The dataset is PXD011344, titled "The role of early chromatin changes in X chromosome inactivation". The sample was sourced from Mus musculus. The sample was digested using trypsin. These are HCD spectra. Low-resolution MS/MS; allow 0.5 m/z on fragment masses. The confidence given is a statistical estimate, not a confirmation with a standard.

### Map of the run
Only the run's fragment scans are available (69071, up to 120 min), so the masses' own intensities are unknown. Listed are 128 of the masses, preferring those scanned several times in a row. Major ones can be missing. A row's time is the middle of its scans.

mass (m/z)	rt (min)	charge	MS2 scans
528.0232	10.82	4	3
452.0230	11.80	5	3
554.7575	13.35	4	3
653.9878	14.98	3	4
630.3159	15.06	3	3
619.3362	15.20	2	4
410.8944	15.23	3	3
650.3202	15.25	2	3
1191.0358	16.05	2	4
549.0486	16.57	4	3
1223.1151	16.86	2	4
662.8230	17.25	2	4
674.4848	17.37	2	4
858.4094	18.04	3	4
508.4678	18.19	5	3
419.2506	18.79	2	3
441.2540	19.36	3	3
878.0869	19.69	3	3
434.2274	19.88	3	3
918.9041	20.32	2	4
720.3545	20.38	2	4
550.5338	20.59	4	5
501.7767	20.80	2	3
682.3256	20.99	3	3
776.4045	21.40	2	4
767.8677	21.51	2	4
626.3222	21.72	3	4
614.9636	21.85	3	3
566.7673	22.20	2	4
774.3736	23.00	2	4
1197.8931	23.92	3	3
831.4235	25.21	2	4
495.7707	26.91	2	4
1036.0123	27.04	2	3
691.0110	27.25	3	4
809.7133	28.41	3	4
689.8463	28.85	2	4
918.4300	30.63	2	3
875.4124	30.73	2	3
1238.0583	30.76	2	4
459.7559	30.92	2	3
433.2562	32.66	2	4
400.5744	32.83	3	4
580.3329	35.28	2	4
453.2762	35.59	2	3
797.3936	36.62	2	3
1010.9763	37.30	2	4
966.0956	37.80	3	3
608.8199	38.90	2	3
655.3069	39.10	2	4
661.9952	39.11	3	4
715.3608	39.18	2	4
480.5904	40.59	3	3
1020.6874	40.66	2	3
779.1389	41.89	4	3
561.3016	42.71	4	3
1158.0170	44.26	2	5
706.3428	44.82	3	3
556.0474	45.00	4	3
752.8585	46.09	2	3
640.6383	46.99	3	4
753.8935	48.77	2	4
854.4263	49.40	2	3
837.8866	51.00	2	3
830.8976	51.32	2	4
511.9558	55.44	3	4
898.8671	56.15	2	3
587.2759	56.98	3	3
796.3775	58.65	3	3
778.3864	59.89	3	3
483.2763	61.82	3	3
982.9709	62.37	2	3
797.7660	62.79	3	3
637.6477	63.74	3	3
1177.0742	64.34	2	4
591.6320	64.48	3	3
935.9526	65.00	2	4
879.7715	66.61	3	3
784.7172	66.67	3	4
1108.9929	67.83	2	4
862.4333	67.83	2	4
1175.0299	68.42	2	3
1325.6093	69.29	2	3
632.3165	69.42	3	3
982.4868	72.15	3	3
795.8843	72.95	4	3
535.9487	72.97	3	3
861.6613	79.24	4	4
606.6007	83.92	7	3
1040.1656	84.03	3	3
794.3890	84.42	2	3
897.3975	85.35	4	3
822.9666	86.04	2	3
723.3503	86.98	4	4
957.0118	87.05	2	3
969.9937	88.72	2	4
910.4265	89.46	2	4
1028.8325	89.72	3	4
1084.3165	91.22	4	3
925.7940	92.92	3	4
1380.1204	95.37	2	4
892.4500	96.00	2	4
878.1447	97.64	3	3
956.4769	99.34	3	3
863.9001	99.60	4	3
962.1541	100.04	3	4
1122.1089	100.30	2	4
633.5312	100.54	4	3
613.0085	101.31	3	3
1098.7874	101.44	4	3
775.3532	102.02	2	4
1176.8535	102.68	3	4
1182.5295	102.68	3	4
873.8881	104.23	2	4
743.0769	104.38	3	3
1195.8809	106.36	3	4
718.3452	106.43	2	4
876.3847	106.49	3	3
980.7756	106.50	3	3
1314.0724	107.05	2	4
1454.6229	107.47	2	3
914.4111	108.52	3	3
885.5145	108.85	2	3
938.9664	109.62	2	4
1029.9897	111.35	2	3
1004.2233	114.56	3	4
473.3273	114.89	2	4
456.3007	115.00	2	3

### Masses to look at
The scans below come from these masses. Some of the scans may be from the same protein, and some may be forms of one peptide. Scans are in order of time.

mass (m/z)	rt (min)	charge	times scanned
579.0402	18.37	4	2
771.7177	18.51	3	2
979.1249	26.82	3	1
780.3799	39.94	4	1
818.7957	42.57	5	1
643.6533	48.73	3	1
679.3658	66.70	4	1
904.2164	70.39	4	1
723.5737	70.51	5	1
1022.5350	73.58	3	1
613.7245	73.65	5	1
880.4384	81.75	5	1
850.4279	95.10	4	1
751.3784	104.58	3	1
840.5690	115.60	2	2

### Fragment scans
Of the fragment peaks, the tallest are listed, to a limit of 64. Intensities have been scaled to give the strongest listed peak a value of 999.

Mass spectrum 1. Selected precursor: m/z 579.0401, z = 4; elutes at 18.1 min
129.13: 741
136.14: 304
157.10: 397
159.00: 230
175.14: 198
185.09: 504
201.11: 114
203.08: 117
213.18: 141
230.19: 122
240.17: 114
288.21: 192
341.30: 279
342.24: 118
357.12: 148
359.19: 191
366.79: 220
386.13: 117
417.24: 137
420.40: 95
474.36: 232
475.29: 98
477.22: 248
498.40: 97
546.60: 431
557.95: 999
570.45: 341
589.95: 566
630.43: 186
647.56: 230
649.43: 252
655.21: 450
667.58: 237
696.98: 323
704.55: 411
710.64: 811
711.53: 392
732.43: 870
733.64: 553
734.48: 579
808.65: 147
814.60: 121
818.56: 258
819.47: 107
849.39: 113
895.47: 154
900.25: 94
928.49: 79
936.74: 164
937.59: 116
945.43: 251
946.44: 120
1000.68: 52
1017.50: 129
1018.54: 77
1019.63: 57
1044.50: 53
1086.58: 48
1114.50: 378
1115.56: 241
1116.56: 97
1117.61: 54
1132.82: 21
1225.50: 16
Proposed peptides:
  LAEKEQAEATKPPAEACEELR | 99%
Annotated peaks:
a2 or y1-H2O: 157.10
y1: 175.14
b2: 185.09
y2: 288.21
b7(2+): 386.13
y3: 417.24
y4: 546.60
y10(2+): 557.95
b17(3+): 589.95
y5: 649.43
y18(3+): 667.58
y19(3+): 710.64
y20(3+): 734.48
y7: 849.39
y17(2+): 936.74
y18(2+): 1000.68
y9: 1017.50
y9 iso1: 1018.54
y10: 1114.50
y10 iso1: 1115.56

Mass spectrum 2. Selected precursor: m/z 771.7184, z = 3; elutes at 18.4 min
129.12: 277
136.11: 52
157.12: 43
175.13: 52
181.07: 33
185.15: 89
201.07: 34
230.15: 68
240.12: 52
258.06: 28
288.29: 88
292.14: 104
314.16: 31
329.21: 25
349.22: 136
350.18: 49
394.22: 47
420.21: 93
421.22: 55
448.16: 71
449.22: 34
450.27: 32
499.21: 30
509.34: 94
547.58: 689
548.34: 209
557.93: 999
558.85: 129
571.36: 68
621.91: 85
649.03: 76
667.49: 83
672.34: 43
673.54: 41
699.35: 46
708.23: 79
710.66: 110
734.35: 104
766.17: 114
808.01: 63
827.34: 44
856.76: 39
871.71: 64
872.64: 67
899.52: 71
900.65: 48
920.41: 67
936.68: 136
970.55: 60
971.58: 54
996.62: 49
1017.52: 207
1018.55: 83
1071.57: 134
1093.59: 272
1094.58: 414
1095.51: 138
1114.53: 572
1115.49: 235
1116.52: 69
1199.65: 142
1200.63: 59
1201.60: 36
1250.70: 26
The same neutral mass as scan 1, at another charge and at about the same time. Recurring here: scan 1's y2, y9, y10, y10(2+), y17(2+), y18(3+), y19(3+) and y20(3+).
Proposed peptides:
  LAEKEQAEATKPPAEACEELR | 99%
Annotated peaks:
y1: 175.13
b2: 185.15
y2: 288.29
b3: 314.16
y9(2+) or y14-H2O(3+): 509.34
y10(2+): 557.93
b5: 571.36
y11(2+): 621.91
b12(2+): 649.03
y18(3+): 667.49
y12(2+): 672.34
b6: 699.35
y19(3+): 710.66
y20(3+): 734.35
y15(2+): 808.01
b8: 899.52
b8 iso1: 900.65
y8: 920.41
y17(2+): 936.68
b9: 970.55
y9: 1017.52
y9 iso1: 1018.55
b10: 1071.57
y10: 1114.53
y10 iso1: 1115.49
b11: 1199.65
b11 iso1: 1200.63

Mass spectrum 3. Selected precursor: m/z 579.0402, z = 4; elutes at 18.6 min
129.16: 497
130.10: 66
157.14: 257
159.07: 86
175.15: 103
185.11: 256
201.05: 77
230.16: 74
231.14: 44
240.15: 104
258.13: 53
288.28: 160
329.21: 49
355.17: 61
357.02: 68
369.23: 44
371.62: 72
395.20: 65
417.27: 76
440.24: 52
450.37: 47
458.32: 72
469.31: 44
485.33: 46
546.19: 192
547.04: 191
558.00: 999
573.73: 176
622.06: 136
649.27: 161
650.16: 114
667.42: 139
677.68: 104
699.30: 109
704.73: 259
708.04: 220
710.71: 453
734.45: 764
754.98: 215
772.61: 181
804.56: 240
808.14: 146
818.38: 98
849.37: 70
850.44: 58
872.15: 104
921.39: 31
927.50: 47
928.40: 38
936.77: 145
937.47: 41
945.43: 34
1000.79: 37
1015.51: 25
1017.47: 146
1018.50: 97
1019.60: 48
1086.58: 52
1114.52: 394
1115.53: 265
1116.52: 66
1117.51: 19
The same precursor as scan 1. Recurring here: that scan's y7, y9, y10, y10(2+), y17(2+), y18(3+), y19(3+) and y20(3+).
Proposed peptides:
  LAEKEQAEATKPPAEACEELR | 99%
Annotated peaks:
a2 or y1-H2O: 157.14
y1: 175.15
b2: 185.11
y2: 288.28
y3: 417.27
b8(2+): 450.37
y4: 546.19
y10(2+): 558.00
y11(2+): 622.06
y5: 649.27
y18(3+): 667.42
y13(2+): 708.04
y19(3+): 710.71
y20(3+): 734.45
y14(2+): 772.61
y15(2+): 808.14
y7: 849.37
y16(2+): 872.15
y17-H2O(2+): 927.50
y17(2+): 936.77
y9: 1017.47
y9 iso1: 1018.50
y10: 1114.52
y10 iso1: 1115.53

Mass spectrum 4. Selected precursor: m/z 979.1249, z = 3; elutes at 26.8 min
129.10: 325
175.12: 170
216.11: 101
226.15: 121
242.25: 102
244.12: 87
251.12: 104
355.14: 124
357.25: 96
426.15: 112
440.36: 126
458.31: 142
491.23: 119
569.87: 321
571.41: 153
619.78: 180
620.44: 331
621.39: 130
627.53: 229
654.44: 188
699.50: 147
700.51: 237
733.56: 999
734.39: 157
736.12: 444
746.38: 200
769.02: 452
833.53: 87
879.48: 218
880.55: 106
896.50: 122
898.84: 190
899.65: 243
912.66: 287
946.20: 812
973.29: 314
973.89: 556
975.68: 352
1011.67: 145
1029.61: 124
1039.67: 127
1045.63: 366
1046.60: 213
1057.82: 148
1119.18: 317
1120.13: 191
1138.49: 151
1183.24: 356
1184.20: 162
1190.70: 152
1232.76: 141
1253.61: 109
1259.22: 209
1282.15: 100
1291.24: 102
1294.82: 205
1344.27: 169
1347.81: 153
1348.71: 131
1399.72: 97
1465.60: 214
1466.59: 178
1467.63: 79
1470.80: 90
Proposed peptides:
  LKDTLKSQMPQEAPDDSGDMKEAMNR | 99%
Annotated peaks:
y1: 175.12
b2: 242.25
b3: 357.25
b4-H2O or y7(2+): 440.36
b4: 458.31
y4: 491.23
y10(2+): 569.87
b5: 571.41
y5: 620.44
y5 iso1: 621.39
y11(2+): 627.53
b6: 699.50
b12(2+): 700.51
y13(2+): 733.56
b13(2+): 736.12
y14(2+): 769.02
y7: 879.48
y7 iso1: 880.55
b8-H2O: 896.50
b16(2+): 899.65
y17(2+): 946.20
precursor-H2O(3+): 973.29
y18(2+): 1011.67
b9: 1045.63
b9 iso1: 1046.60
y20(2+): 1119.18
y10: 1138.49
y21(2+): 1183.24
y11: 1253.61
y24(2+): 1347.81
b12: 1399.72
y13: 1465.60
y13 iso1: 1466.59
b13: 1470.80

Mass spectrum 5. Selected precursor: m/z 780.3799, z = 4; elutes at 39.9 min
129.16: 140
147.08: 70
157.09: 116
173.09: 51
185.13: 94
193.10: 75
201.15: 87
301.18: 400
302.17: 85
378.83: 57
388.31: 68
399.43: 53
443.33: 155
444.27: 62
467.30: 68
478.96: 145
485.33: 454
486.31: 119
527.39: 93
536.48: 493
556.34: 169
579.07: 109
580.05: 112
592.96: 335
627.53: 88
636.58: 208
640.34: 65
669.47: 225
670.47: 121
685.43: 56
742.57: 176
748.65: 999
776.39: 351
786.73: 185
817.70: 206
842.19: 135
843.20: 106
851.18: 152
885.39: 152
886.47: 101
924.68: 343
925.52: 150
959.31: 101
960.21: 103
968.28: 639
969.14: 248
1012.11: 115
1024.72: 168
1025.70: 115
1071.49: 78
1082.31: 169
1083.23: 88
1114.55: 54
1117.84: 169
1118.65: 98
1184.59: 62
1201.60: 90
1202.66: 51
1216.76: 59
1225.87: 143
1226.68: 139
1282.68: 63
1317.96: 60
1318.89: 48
Proposed peptides:
  SPKDKEAEADLSFQSFHSTQTDLAPSPGK | 99%
Annotated peaks:
y1-H2O: 129.16
y1: 147.08
a2 or b3(2+): 157.09
b2: 185.13
y3: 301.18
b7(2+): 378.83
y4: 388.31
b8(2+) or y9(2+): 443.33
y5-H2O: 467.30
b9(2+): 478.96
y5: 485.33
y5 iso1: 486.31
b10(2+): 536.48
y6 or b5: 556.34
b11(2+): 592.96
b12(2+): 636.58
y7: 669.47
y7 iso1: 670.47
b6: 685.43
y15(2+): 786.73
b15(2+) or b22(3+): 817.70
y16(2+): 851.18
b8 or y9: 885.39
y17(2+): 924.68
y18(2+): 968.28
y19(2+): 1024.72
b10: 1071.49
y20(2+): 1082.31
y11: 1114.55
y21(2+) or b20(2+): 1117.84
y12: 1201.60
y12 iso1: 1202.66
b22-H2O(2+): 1216.76
b22(2+): 1225.87
b24(2+): 1317.96

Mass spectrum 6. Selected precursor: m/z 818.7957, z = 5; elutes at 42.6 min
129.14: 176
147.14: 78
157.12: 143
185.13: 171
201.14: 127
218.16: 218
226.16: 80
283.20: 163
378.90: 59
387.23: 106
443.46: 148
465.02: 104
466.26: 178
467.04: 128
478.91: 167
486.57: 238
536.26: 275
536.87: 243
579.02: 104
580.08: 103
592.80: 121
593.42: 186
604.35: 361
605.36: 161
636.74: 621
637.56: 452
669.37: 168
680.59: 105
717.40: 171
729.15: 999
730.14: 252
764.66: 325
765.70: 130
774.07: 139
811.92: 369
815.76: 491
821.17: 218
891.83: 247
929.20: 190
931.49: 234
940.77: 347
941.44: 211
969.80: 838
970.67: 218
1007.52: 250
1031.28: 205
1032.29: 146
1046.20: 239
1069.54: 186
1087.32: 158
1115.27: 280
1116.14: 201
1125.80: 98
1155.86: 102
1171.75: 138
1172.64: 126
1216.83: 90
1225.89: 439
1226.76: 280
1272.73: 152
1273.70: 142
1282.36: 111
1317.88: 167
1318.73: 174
Against scan 5, this peptide measures about 971.45 Da heavier. Shared peaks include that scan's b2, b7(2+), b9(2+), b10(2+), b11(2+), b22(2+), b24(2+) and y1.
Proposed peptides:
  SPKDKEAEADLSFQSFHSTQTDLAPSPGKASDIPSSDAK | 99%
Annotated peaks:
y1-H2O: 129.14
y1: 147.14
a2 or b3(2+): 157.12
b2: 185.13
y2-NH3: 201.14
y2: 218.16
b7(2+): 378.90
b8(2+): 443.46
b9(2+): 478.91
b10(2+): 536.26
b11(2+): 592.80
y6: 604.35
y6 iso1: 605.36
b12(2+) or y13(2+): 636.74
y14(2+): 680.59
y7: 717.40
y15(2+): 729.15
y16(2+): 764.66
b14(2+): 774.07
y17(2+): 821.17
y19(2+): 929.20
y27(3+): 940.77
y28(3+): 969.80
y22(2+): 1087.32
y23(2+): 1155.86
b22(2+): 1225.89
y13 or y25(2+): 1272.73
b23(2+): 1282.36
b24(2+): 1317.88

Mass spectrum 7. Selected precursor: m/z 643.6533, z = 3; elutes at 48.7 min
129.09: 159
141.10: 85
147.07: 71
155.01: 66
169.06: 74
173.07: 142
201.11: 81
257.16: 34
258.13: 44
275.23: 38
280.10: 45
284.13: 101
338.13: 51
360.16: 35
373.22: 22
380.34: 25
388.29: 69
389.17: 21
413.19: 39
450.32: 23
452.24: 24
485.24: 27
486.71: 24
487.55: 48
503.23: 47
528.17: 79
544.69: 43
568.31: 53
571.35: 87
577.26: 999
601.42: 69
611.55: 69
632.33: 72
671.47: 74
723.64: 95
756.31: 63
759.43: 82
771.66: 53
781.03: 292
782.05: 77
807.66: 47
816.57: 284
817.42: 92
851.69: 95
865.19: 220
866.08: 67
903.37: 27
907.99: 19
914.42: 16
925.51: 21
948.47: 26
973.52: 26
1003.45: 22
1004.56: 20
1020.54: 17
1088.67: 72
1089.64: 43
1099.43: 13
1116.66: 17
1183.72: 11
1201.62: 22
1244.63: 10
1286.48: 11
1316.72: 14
Proposed peptides:
  EAPADEDIDTLKQDLQK | 99%
Annotated peaks:
y1-H2O: 129.09
y1: 147.07
a2: 173.07
b2: 201.11
y2-H2O: 257.16
y2-NH3: 258.13
y2: 275.23
b3-H2O: 280.10
y6(2+): 380.34
y3: 388.29
y3 iso1: 389.17
y4-H2O: 485.24
y8(2+): 487.55
y4: 503.23
y15-H2O(3+) or y15-NH3(3+): 571.35
y10(2+): 601.42
y12(2+): 723.64
y6: 759.43
y13(2+): 781.03
y14(2+): 816.57
y15(2+): 865.19
y8: 973.52
y9: 1088.67
y9 iso1: 1089.64
y10: 1201.62
y11: 1316.72

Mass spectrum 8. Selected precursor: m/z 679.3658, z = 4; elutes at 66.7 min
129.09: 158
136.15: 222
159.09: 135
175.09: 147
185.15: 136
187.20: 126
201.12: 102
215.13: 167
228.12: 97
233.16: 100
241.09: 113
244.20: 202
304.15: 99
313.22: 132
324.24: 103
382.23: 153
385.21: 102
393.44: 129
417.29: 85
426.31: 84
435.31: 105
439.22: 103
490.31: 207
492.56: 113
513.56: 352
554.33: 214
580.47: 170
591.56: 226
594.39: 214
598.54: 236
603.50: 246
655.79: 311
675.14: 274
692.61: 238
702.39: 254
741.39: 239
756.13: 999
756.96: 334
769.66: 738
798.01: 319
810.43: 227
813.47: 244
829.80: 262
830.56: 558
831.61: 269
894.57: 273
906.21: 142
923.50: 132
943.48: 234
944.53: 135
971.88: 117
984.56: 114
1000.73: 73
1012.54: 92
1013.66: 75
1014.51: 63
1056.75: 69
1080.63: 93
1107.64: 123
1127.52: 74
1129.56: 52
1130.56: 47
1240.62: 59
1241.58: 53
Proposed peptides:
  (pyro)-QLVDAHKENSVSITEHLQVITTLR | 99%
Annotated peaks:
y1: 175.09
b3: 324.24
b4: 439.22
y4: 490.31
b16(3+): 591.56
y5: 603.50
y11(2+): 655.79
precursor-H2O(4+): 675.14
y6: 702.39
y13(2+): 756.13
y21(3+): 798.01
y7-NH3: 813.47
y7: 830.56
y7 iso1: 831.61
y16(2+): 906.21
y8 or b17(2+): 943.48
b19(2+): 1056.75
y9: 1080.63
y20-H2O(2+): 1129.56

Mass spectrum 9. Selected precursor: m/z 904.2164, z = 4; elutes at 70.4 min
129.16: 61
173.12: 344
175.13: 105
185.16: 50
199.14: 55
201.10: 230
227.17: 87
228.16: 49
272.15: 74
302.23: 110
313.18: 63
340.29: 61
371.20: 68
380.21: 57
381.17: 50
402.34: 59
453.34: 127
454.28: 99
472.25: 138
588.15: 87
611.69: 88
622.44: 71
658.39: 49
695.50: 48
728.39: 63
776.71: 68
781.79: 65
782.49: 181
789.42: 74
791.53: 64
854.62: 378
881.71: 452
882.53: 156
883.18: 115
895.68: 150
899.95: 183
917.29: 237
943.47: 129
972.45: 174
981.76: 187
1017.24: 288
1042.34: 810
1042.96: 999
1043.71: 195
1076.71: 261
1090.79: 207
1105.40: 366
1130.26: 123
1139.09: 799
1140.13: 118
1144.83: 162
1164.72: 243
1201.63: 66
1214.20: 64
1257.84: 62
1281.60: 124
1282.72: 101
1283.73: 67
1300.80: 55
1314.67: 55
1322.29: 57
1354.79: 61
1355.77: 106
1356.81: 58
Proposed peptides:
  SITSTPLSGKESVFFAEAPFKAEISSIQENKDR | 99%
Annotated peaks:
a2: 173.12
y1: 175.13
b2: 201.10
y2-H2O: 272.15
b3: 302.23
b4-H2O: 371.20
b5-H2O: 472.25
y16(3+): 611.69
y12(2+): 695.50
y20(3+): 776.71
y6: 789.42
b15(2+): 791.53
y23(3+) or y15(2+): 881.71
precursor-H2O(4+): 899.95
y16(2+): 917.29
y25(3+): 943.47
y17(2+): 981.76
y18(2+): 1017.24
y28(3+): 1042.34
y9: 1076.71
y19(2+): 1090.79

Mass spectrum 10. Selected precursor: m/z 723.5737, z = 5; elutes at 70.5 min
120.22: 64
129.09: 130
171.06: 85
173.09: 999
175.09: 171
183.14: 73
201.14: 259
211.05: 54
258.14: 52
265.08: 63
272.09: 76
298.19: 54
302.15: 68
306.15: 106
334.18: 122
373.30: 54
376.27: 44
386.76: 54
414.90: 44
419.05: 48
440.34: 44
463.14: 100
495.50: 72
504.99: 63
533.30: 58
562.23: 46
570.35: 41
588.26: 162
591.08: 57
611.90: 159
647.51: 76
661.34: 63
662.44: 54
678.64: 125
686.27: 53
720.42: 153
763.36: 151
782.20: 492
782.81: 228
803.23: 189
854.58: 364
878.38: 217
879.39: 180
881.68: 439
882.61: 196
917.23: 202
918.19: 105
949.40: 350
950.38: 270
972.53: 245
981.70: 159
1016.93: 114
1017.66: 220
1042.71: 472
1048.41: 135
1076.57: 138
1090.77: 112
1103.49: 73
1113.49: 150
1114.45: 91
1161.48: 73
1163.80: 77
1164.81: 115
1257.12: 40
The same neutral mass as scan 9, at another charge and at about the same time. The peaks in common include scan 9's b3, y1, y9, y16(2+), y16(3+), y17(2+), y18(2+) and y19(2+).
Proposed peptides:
  SITSTPLSGKESVFFAEAPFKAEISSIQENKDR | 99%
Annotated peaks:
imm(F): 120.22
a2: 173.09
y1: 175.09
b2-H2O: 183.14
b2: 201.14
y2-H2O: 272.09
b3: 302.15
y8(2+): 495.50
y16(3+): 611.90
y5: 661.34
y18(3+): 678.64
y23(3+) or y15(2+): 881.68
y16(2+): 917.23
y17(2+): 981.70
y18(2+): 1016.93
y9: 1076.57
y19(2+): 1090.77
b21(2+): 1113.49
y22(2+): 1257.12

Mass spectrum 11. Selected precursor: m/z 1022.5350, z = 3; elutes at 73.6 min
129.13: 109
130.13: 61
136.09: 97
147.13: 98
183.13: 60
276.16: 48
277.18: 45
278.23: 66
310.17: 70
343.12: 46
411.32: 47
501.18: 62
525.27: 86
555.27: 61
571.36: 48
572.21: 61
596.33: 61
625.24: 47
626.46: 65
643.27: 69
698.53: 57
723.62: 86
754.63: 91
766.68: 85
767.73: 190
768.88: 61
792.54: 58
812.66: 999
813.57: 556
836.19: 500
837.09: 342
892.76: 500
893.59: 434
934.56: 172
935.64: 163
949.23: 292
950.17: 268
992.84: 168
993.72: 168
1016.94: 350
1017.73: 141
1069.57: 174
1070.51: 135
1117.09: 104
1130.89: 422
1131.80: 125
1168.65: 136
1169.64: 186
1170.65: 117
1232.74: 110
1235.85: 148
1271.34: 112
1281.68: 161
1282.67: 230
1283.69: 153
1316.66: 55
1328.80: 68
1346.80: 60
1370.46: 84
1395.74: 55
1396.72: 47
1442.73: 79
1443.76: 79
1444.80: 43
Proposed peptides:
  RGEGKPLEVFQYEHILSFGAPLANTYK isolated at M+1 | 65%
  RGEGKPLEVFQ(deam)YEHILSFGAPLANTYK | 15%
Annotated peaks under the best match:
a1 or y1-H2O: 129.13
imm(Y): 136.09
y1: 147.13
y2: 310.17
b3: 343.12
y3: 411.32
y4: 525.27
y5: 596.33
b6: 625.24
y14(2+): 766.68
b13(2+): 767.73
b14(2+): 836.19
b15(2+): 892.76
y9: 934.56
b16(2+): 949.23
b17(2+): 992.84
y11: 1168.65
b21-H2O(2+): 1169.64
y12: 1281.68

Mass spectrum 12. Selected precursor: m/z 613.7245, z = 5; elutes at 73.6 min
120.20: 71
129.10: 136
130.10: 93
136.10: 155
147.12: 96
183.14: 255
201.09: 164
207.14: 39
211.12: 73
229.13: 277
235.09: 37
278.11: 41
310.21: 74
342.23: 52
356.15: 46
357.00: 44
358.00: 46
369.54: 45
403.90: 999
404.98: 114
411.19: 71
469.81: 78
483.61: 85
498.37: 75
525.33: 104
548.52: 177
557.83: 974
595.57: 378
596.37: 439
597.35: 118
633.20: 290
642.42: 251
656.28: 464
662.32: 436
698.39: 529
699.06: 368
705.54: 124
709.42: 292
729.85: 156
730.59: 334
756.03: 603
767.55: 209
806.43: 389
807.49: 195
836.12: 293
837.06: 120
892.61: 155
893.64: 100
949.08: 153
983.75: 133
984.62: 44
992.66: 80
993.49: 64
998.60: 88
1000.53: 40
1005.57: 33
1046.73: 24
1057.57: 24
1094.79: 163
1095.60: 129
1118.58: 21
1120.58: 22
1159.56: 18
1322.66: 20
Proposed peptides:
  RGEGKPLEVFQYEHILSFGAPLANTYK | 98%
Annotated peaks:
imm(F): 120.20
a1 or y1-H2O: 129.10
imm(Y): 136.10
y1: 147.12
b4(2+): 201.09
y2: 310.21
y7(2+): 403.90
y3: 411.19
y4: 525.33
y15-H2O(3+) or b10-H2O(2+): 548.52
b15(3+): 595.57
y5: 596.37
y5 iso1: 597.35
b16(3+): 633.20
b17(3+): 662.32
y13(2+): 698.39
y6: 709.42
b13(2+): 767.55
y7: 806.43
y7 iso1: 807.49
b14(2+): 836.12
b15(2+): 892.61
b16(2+): 949.08
b17-H2O(2+): 983.75
b17(2+): 992.66
b19(2+): 1094.79

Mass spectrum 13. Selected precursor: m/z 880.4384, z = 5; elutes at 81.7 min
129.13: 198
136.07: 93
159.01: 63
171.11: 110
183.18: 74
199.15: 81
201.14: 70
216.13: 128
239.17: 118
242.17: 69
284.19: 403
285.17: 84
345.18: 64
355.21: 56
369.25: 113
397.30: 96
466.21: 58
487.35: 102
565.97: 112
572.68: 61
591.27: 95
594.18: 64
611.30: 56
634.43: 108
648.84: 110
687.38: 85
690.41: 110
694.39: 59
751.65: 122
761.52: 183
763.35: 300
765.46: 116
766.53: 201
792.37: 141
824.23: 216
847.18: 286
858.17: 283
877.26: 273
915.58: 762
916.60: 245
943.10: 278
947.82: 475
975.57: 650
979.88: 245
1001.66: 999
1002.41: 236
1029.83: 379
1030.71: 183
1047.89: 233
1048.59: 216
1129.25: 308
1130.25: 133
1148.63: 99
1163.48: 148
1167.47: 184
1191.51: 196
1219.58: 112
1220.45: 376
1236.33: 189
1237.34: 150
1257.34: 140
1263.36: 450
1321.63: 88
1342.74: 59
Proposed peptides:
  LGLLSQESADGYSHLREAPADEDIDTLKQDLQKAVEESAR | 99%
Annotated peaks:
imm(Y): 136.07
b2: 171.11
b3: 284.19
a4: 369.25
b4: 397.30
b5-H2O: 466.21
y10(2+): 565.97
y5: 591.27
b6-H2O: 594.18
y12(2+): 687.38
y6: 690.41
y13(2+): 751.65
y7: 761.52
y21(3+): 792.37
b20(2+): 1048.59
y30(3+): 1129.25
y31(3+): 1167.47
y22(2+): 1236.33
y34(3+) or y23-NH3(2+): 1263.36
b13: 1321.63

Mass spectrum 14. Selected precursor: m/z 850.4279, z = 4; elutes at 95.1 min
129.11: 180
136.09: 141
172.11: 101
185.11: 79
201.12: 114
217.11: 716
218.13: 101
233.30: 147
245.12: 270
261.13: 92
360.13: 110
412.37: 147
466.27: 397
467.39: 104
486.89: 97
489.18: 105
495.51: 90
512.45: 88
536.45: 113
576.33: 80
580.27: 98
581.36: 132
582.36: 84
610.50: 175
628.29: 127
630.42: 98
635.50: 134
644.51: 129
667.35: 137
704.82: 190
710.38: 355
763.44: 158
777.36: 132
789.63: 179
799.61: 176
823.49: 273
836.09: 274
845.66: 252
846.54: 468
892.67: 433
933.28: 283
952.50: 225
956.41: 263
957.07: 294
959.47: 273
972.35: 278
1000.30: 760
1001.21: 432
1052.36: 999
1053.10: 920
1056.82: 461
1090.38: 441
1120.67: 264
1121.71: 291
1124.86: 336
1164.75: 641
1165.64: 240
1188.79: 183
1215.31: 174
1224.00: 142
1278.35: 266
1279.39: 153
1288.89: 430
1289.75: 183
Proposed peptides:
  MIDELNKQVSELSQLYREAQAELEDYRK | 99%
Annotated peaks:
y1-H2O: 129.11
imm(Y): 136.09
a2: 217.11
b2: 245.12
b3: 360.13
y6(2+): 412.37
y3: 466.27
y3 iso1: 467.39
b8(2+): 486.89
b4: 489.18
y8(2+): 512.45
b9(2+): 536.45
y9(2+): 576.33
b10(2+): 580.27
y4: 581.36
b11(2+): 644.51
y17(3+): 704.82
y5: 710.38
b14-H2O(2+): 799.61
y6: 823.49
y13(2+): 836.09
y14(2+): 892.67
y23(3+): 933.28
y7: 952.50
y15(2+): 956.41
b8: 972.35
y16(2+): 1000.30
y26(3+): 1052.36
y17(2+): 1056.82
b19(2+): 1124.86
y19(2+): 1164.75
b20(2+): 1188.79
b21-H2O(2+): 1215.31
b21(2+): 1224.00
y21(2+): 1278.35
b22(2+): 1288.89

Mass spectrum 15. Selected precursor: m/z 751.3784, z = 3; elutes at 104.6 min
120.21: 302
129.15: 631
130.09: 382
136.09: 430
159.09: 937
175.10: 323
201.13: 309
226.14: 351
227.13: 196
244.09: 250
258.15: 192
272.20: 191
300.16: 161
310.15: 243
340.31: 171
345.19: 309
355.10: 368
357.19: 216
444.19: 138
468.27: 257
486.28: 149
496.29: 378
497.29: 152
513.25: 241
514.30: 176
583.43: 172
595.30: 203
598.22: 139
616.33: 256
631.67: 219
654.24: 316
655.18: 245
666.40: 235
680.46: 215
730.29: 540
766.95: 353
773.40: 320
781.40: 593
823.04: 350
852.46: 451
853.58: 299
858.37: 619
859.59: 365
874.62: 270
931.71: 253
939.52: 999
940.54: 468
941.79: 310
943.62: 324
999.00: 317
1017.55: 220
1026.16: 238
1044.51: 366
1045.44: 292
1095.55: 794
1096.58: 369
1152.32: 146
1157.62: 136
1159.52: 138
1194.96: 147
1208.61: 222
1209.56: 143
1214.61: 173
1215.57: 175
Proposed peptides:
  EGGFPQELWLGVSADAVSVYK | 99%
Annotated peaks:
imm(F): 120.21
y1-H2O: 129.15
imm(Y): 136.09
imm(W): 159.09
b3: 244.09
y2: 310.15
y4: 496.29
y4 iso1: 497.29
y5: 595.30
b6-H2O: 598.22
b6: 616.33
y6: 666.40
y7: 781.40
y8: 852.46
y8 iso1: 853.58
b8: 858.37
y17(2+): 931.71
y9: 939.52
y9 iso1: 940.54
b9: 1044.51
b9 iso1: 1045.44
y11: 1095.55
y11 iso1: 1096.58
b10: 1157.62
y12: 1208.61
y12 iso1: 1209.56
b11: 1214.61

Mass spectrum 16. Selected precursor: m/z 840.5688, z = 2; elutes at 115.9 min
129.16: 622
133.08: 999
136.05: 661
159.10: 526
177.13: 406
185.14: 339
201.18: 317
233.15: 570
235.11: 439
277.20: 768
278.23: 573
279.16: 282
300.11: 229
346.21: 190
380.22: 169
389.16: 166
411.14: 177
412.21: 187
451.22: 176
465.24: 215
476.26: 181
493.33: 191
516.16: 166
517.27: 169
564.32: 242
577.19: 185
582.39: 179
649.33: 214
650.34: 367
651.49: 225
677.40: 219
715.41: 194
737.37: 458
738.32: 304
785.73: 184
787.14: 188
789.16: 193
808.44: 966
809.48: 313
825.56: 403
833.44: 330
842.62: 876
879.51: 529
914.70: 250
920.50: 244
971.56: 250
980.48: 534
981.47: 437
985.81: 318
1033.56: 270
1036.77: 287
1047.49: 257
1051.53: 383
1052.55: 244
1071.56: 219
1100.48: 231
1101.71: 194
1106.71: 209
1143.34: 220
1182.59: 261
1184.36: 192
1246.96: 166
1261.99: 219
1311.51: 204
Proposed peptides: not identified

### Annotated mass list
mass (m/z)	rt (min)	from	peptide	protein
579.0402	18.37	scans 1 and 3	LAEKEQAEATKPPAEACEELR	Rai14
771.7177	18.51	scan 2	LAEKEQAEATKPPAEACEELR	Rai14
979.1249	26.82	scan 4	LKDTLKSQMPQEAPDDSGDMKEAMNR	Rai14
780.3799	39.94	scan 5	SPKDKEAEADLSFQSFHSTQTDLAPSPGK	Rai14
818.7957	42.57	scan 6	SPKDKEAEADLSFQSFHSTQTDLAPSPGKASDIPSSDAK	Rai14
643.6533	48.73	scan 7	EAPADEDIDTLKQDLQK	Rai14
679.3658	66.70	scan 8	(pyro)-QLVDAHKENSVSITEHLQVITTLR	Rai14
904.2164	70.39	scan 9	SITSTPLSGKESVFFAEAPFKAEISSIQENKDR	Rai14
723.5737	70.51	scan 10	SITSTPLSGKESVFFAEAPFKAEISSIQENKDR	Rai14
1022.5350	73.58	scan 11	RGEGKPLEVFQYEHILSFGAPLANTYK isolated at M+1 (uncertain)	Myo10, if the peptide is right
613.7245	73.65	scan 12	RGEGKPLEVFQYEHILSFGAPLANTYK	Myo10
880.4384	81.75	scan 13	LGLLSQESADGYSHLREAPADEDIDTLKQDLQKAVEESAR	Rai14
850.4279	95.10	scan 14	MIDELNKQVSELSQLYREAQAELEDYRK	Rai14
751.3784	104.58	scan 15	EGGFPQELWLGVSADAVSVYK	Myo10
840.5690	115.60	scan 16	unlabelled	-

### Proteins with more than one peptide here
- Scans 1, 2, 3, 4, 5, 6, 7, 8, 9, 10, 13 and 14: 9 peptides of Ankycorbin (Rai14, Q9EP71). These scans cover residues 293-325, 374-412, 509-548, 560-580, 611-664 and 717-740 of its 979 residues.
- Scans 12 and 15: 2 peptides of Unconventional myosin-X (Myo10, F8VQB6). These scans cover residues 1968-2015 of its 2062 residues. Scan 11 may belong here too.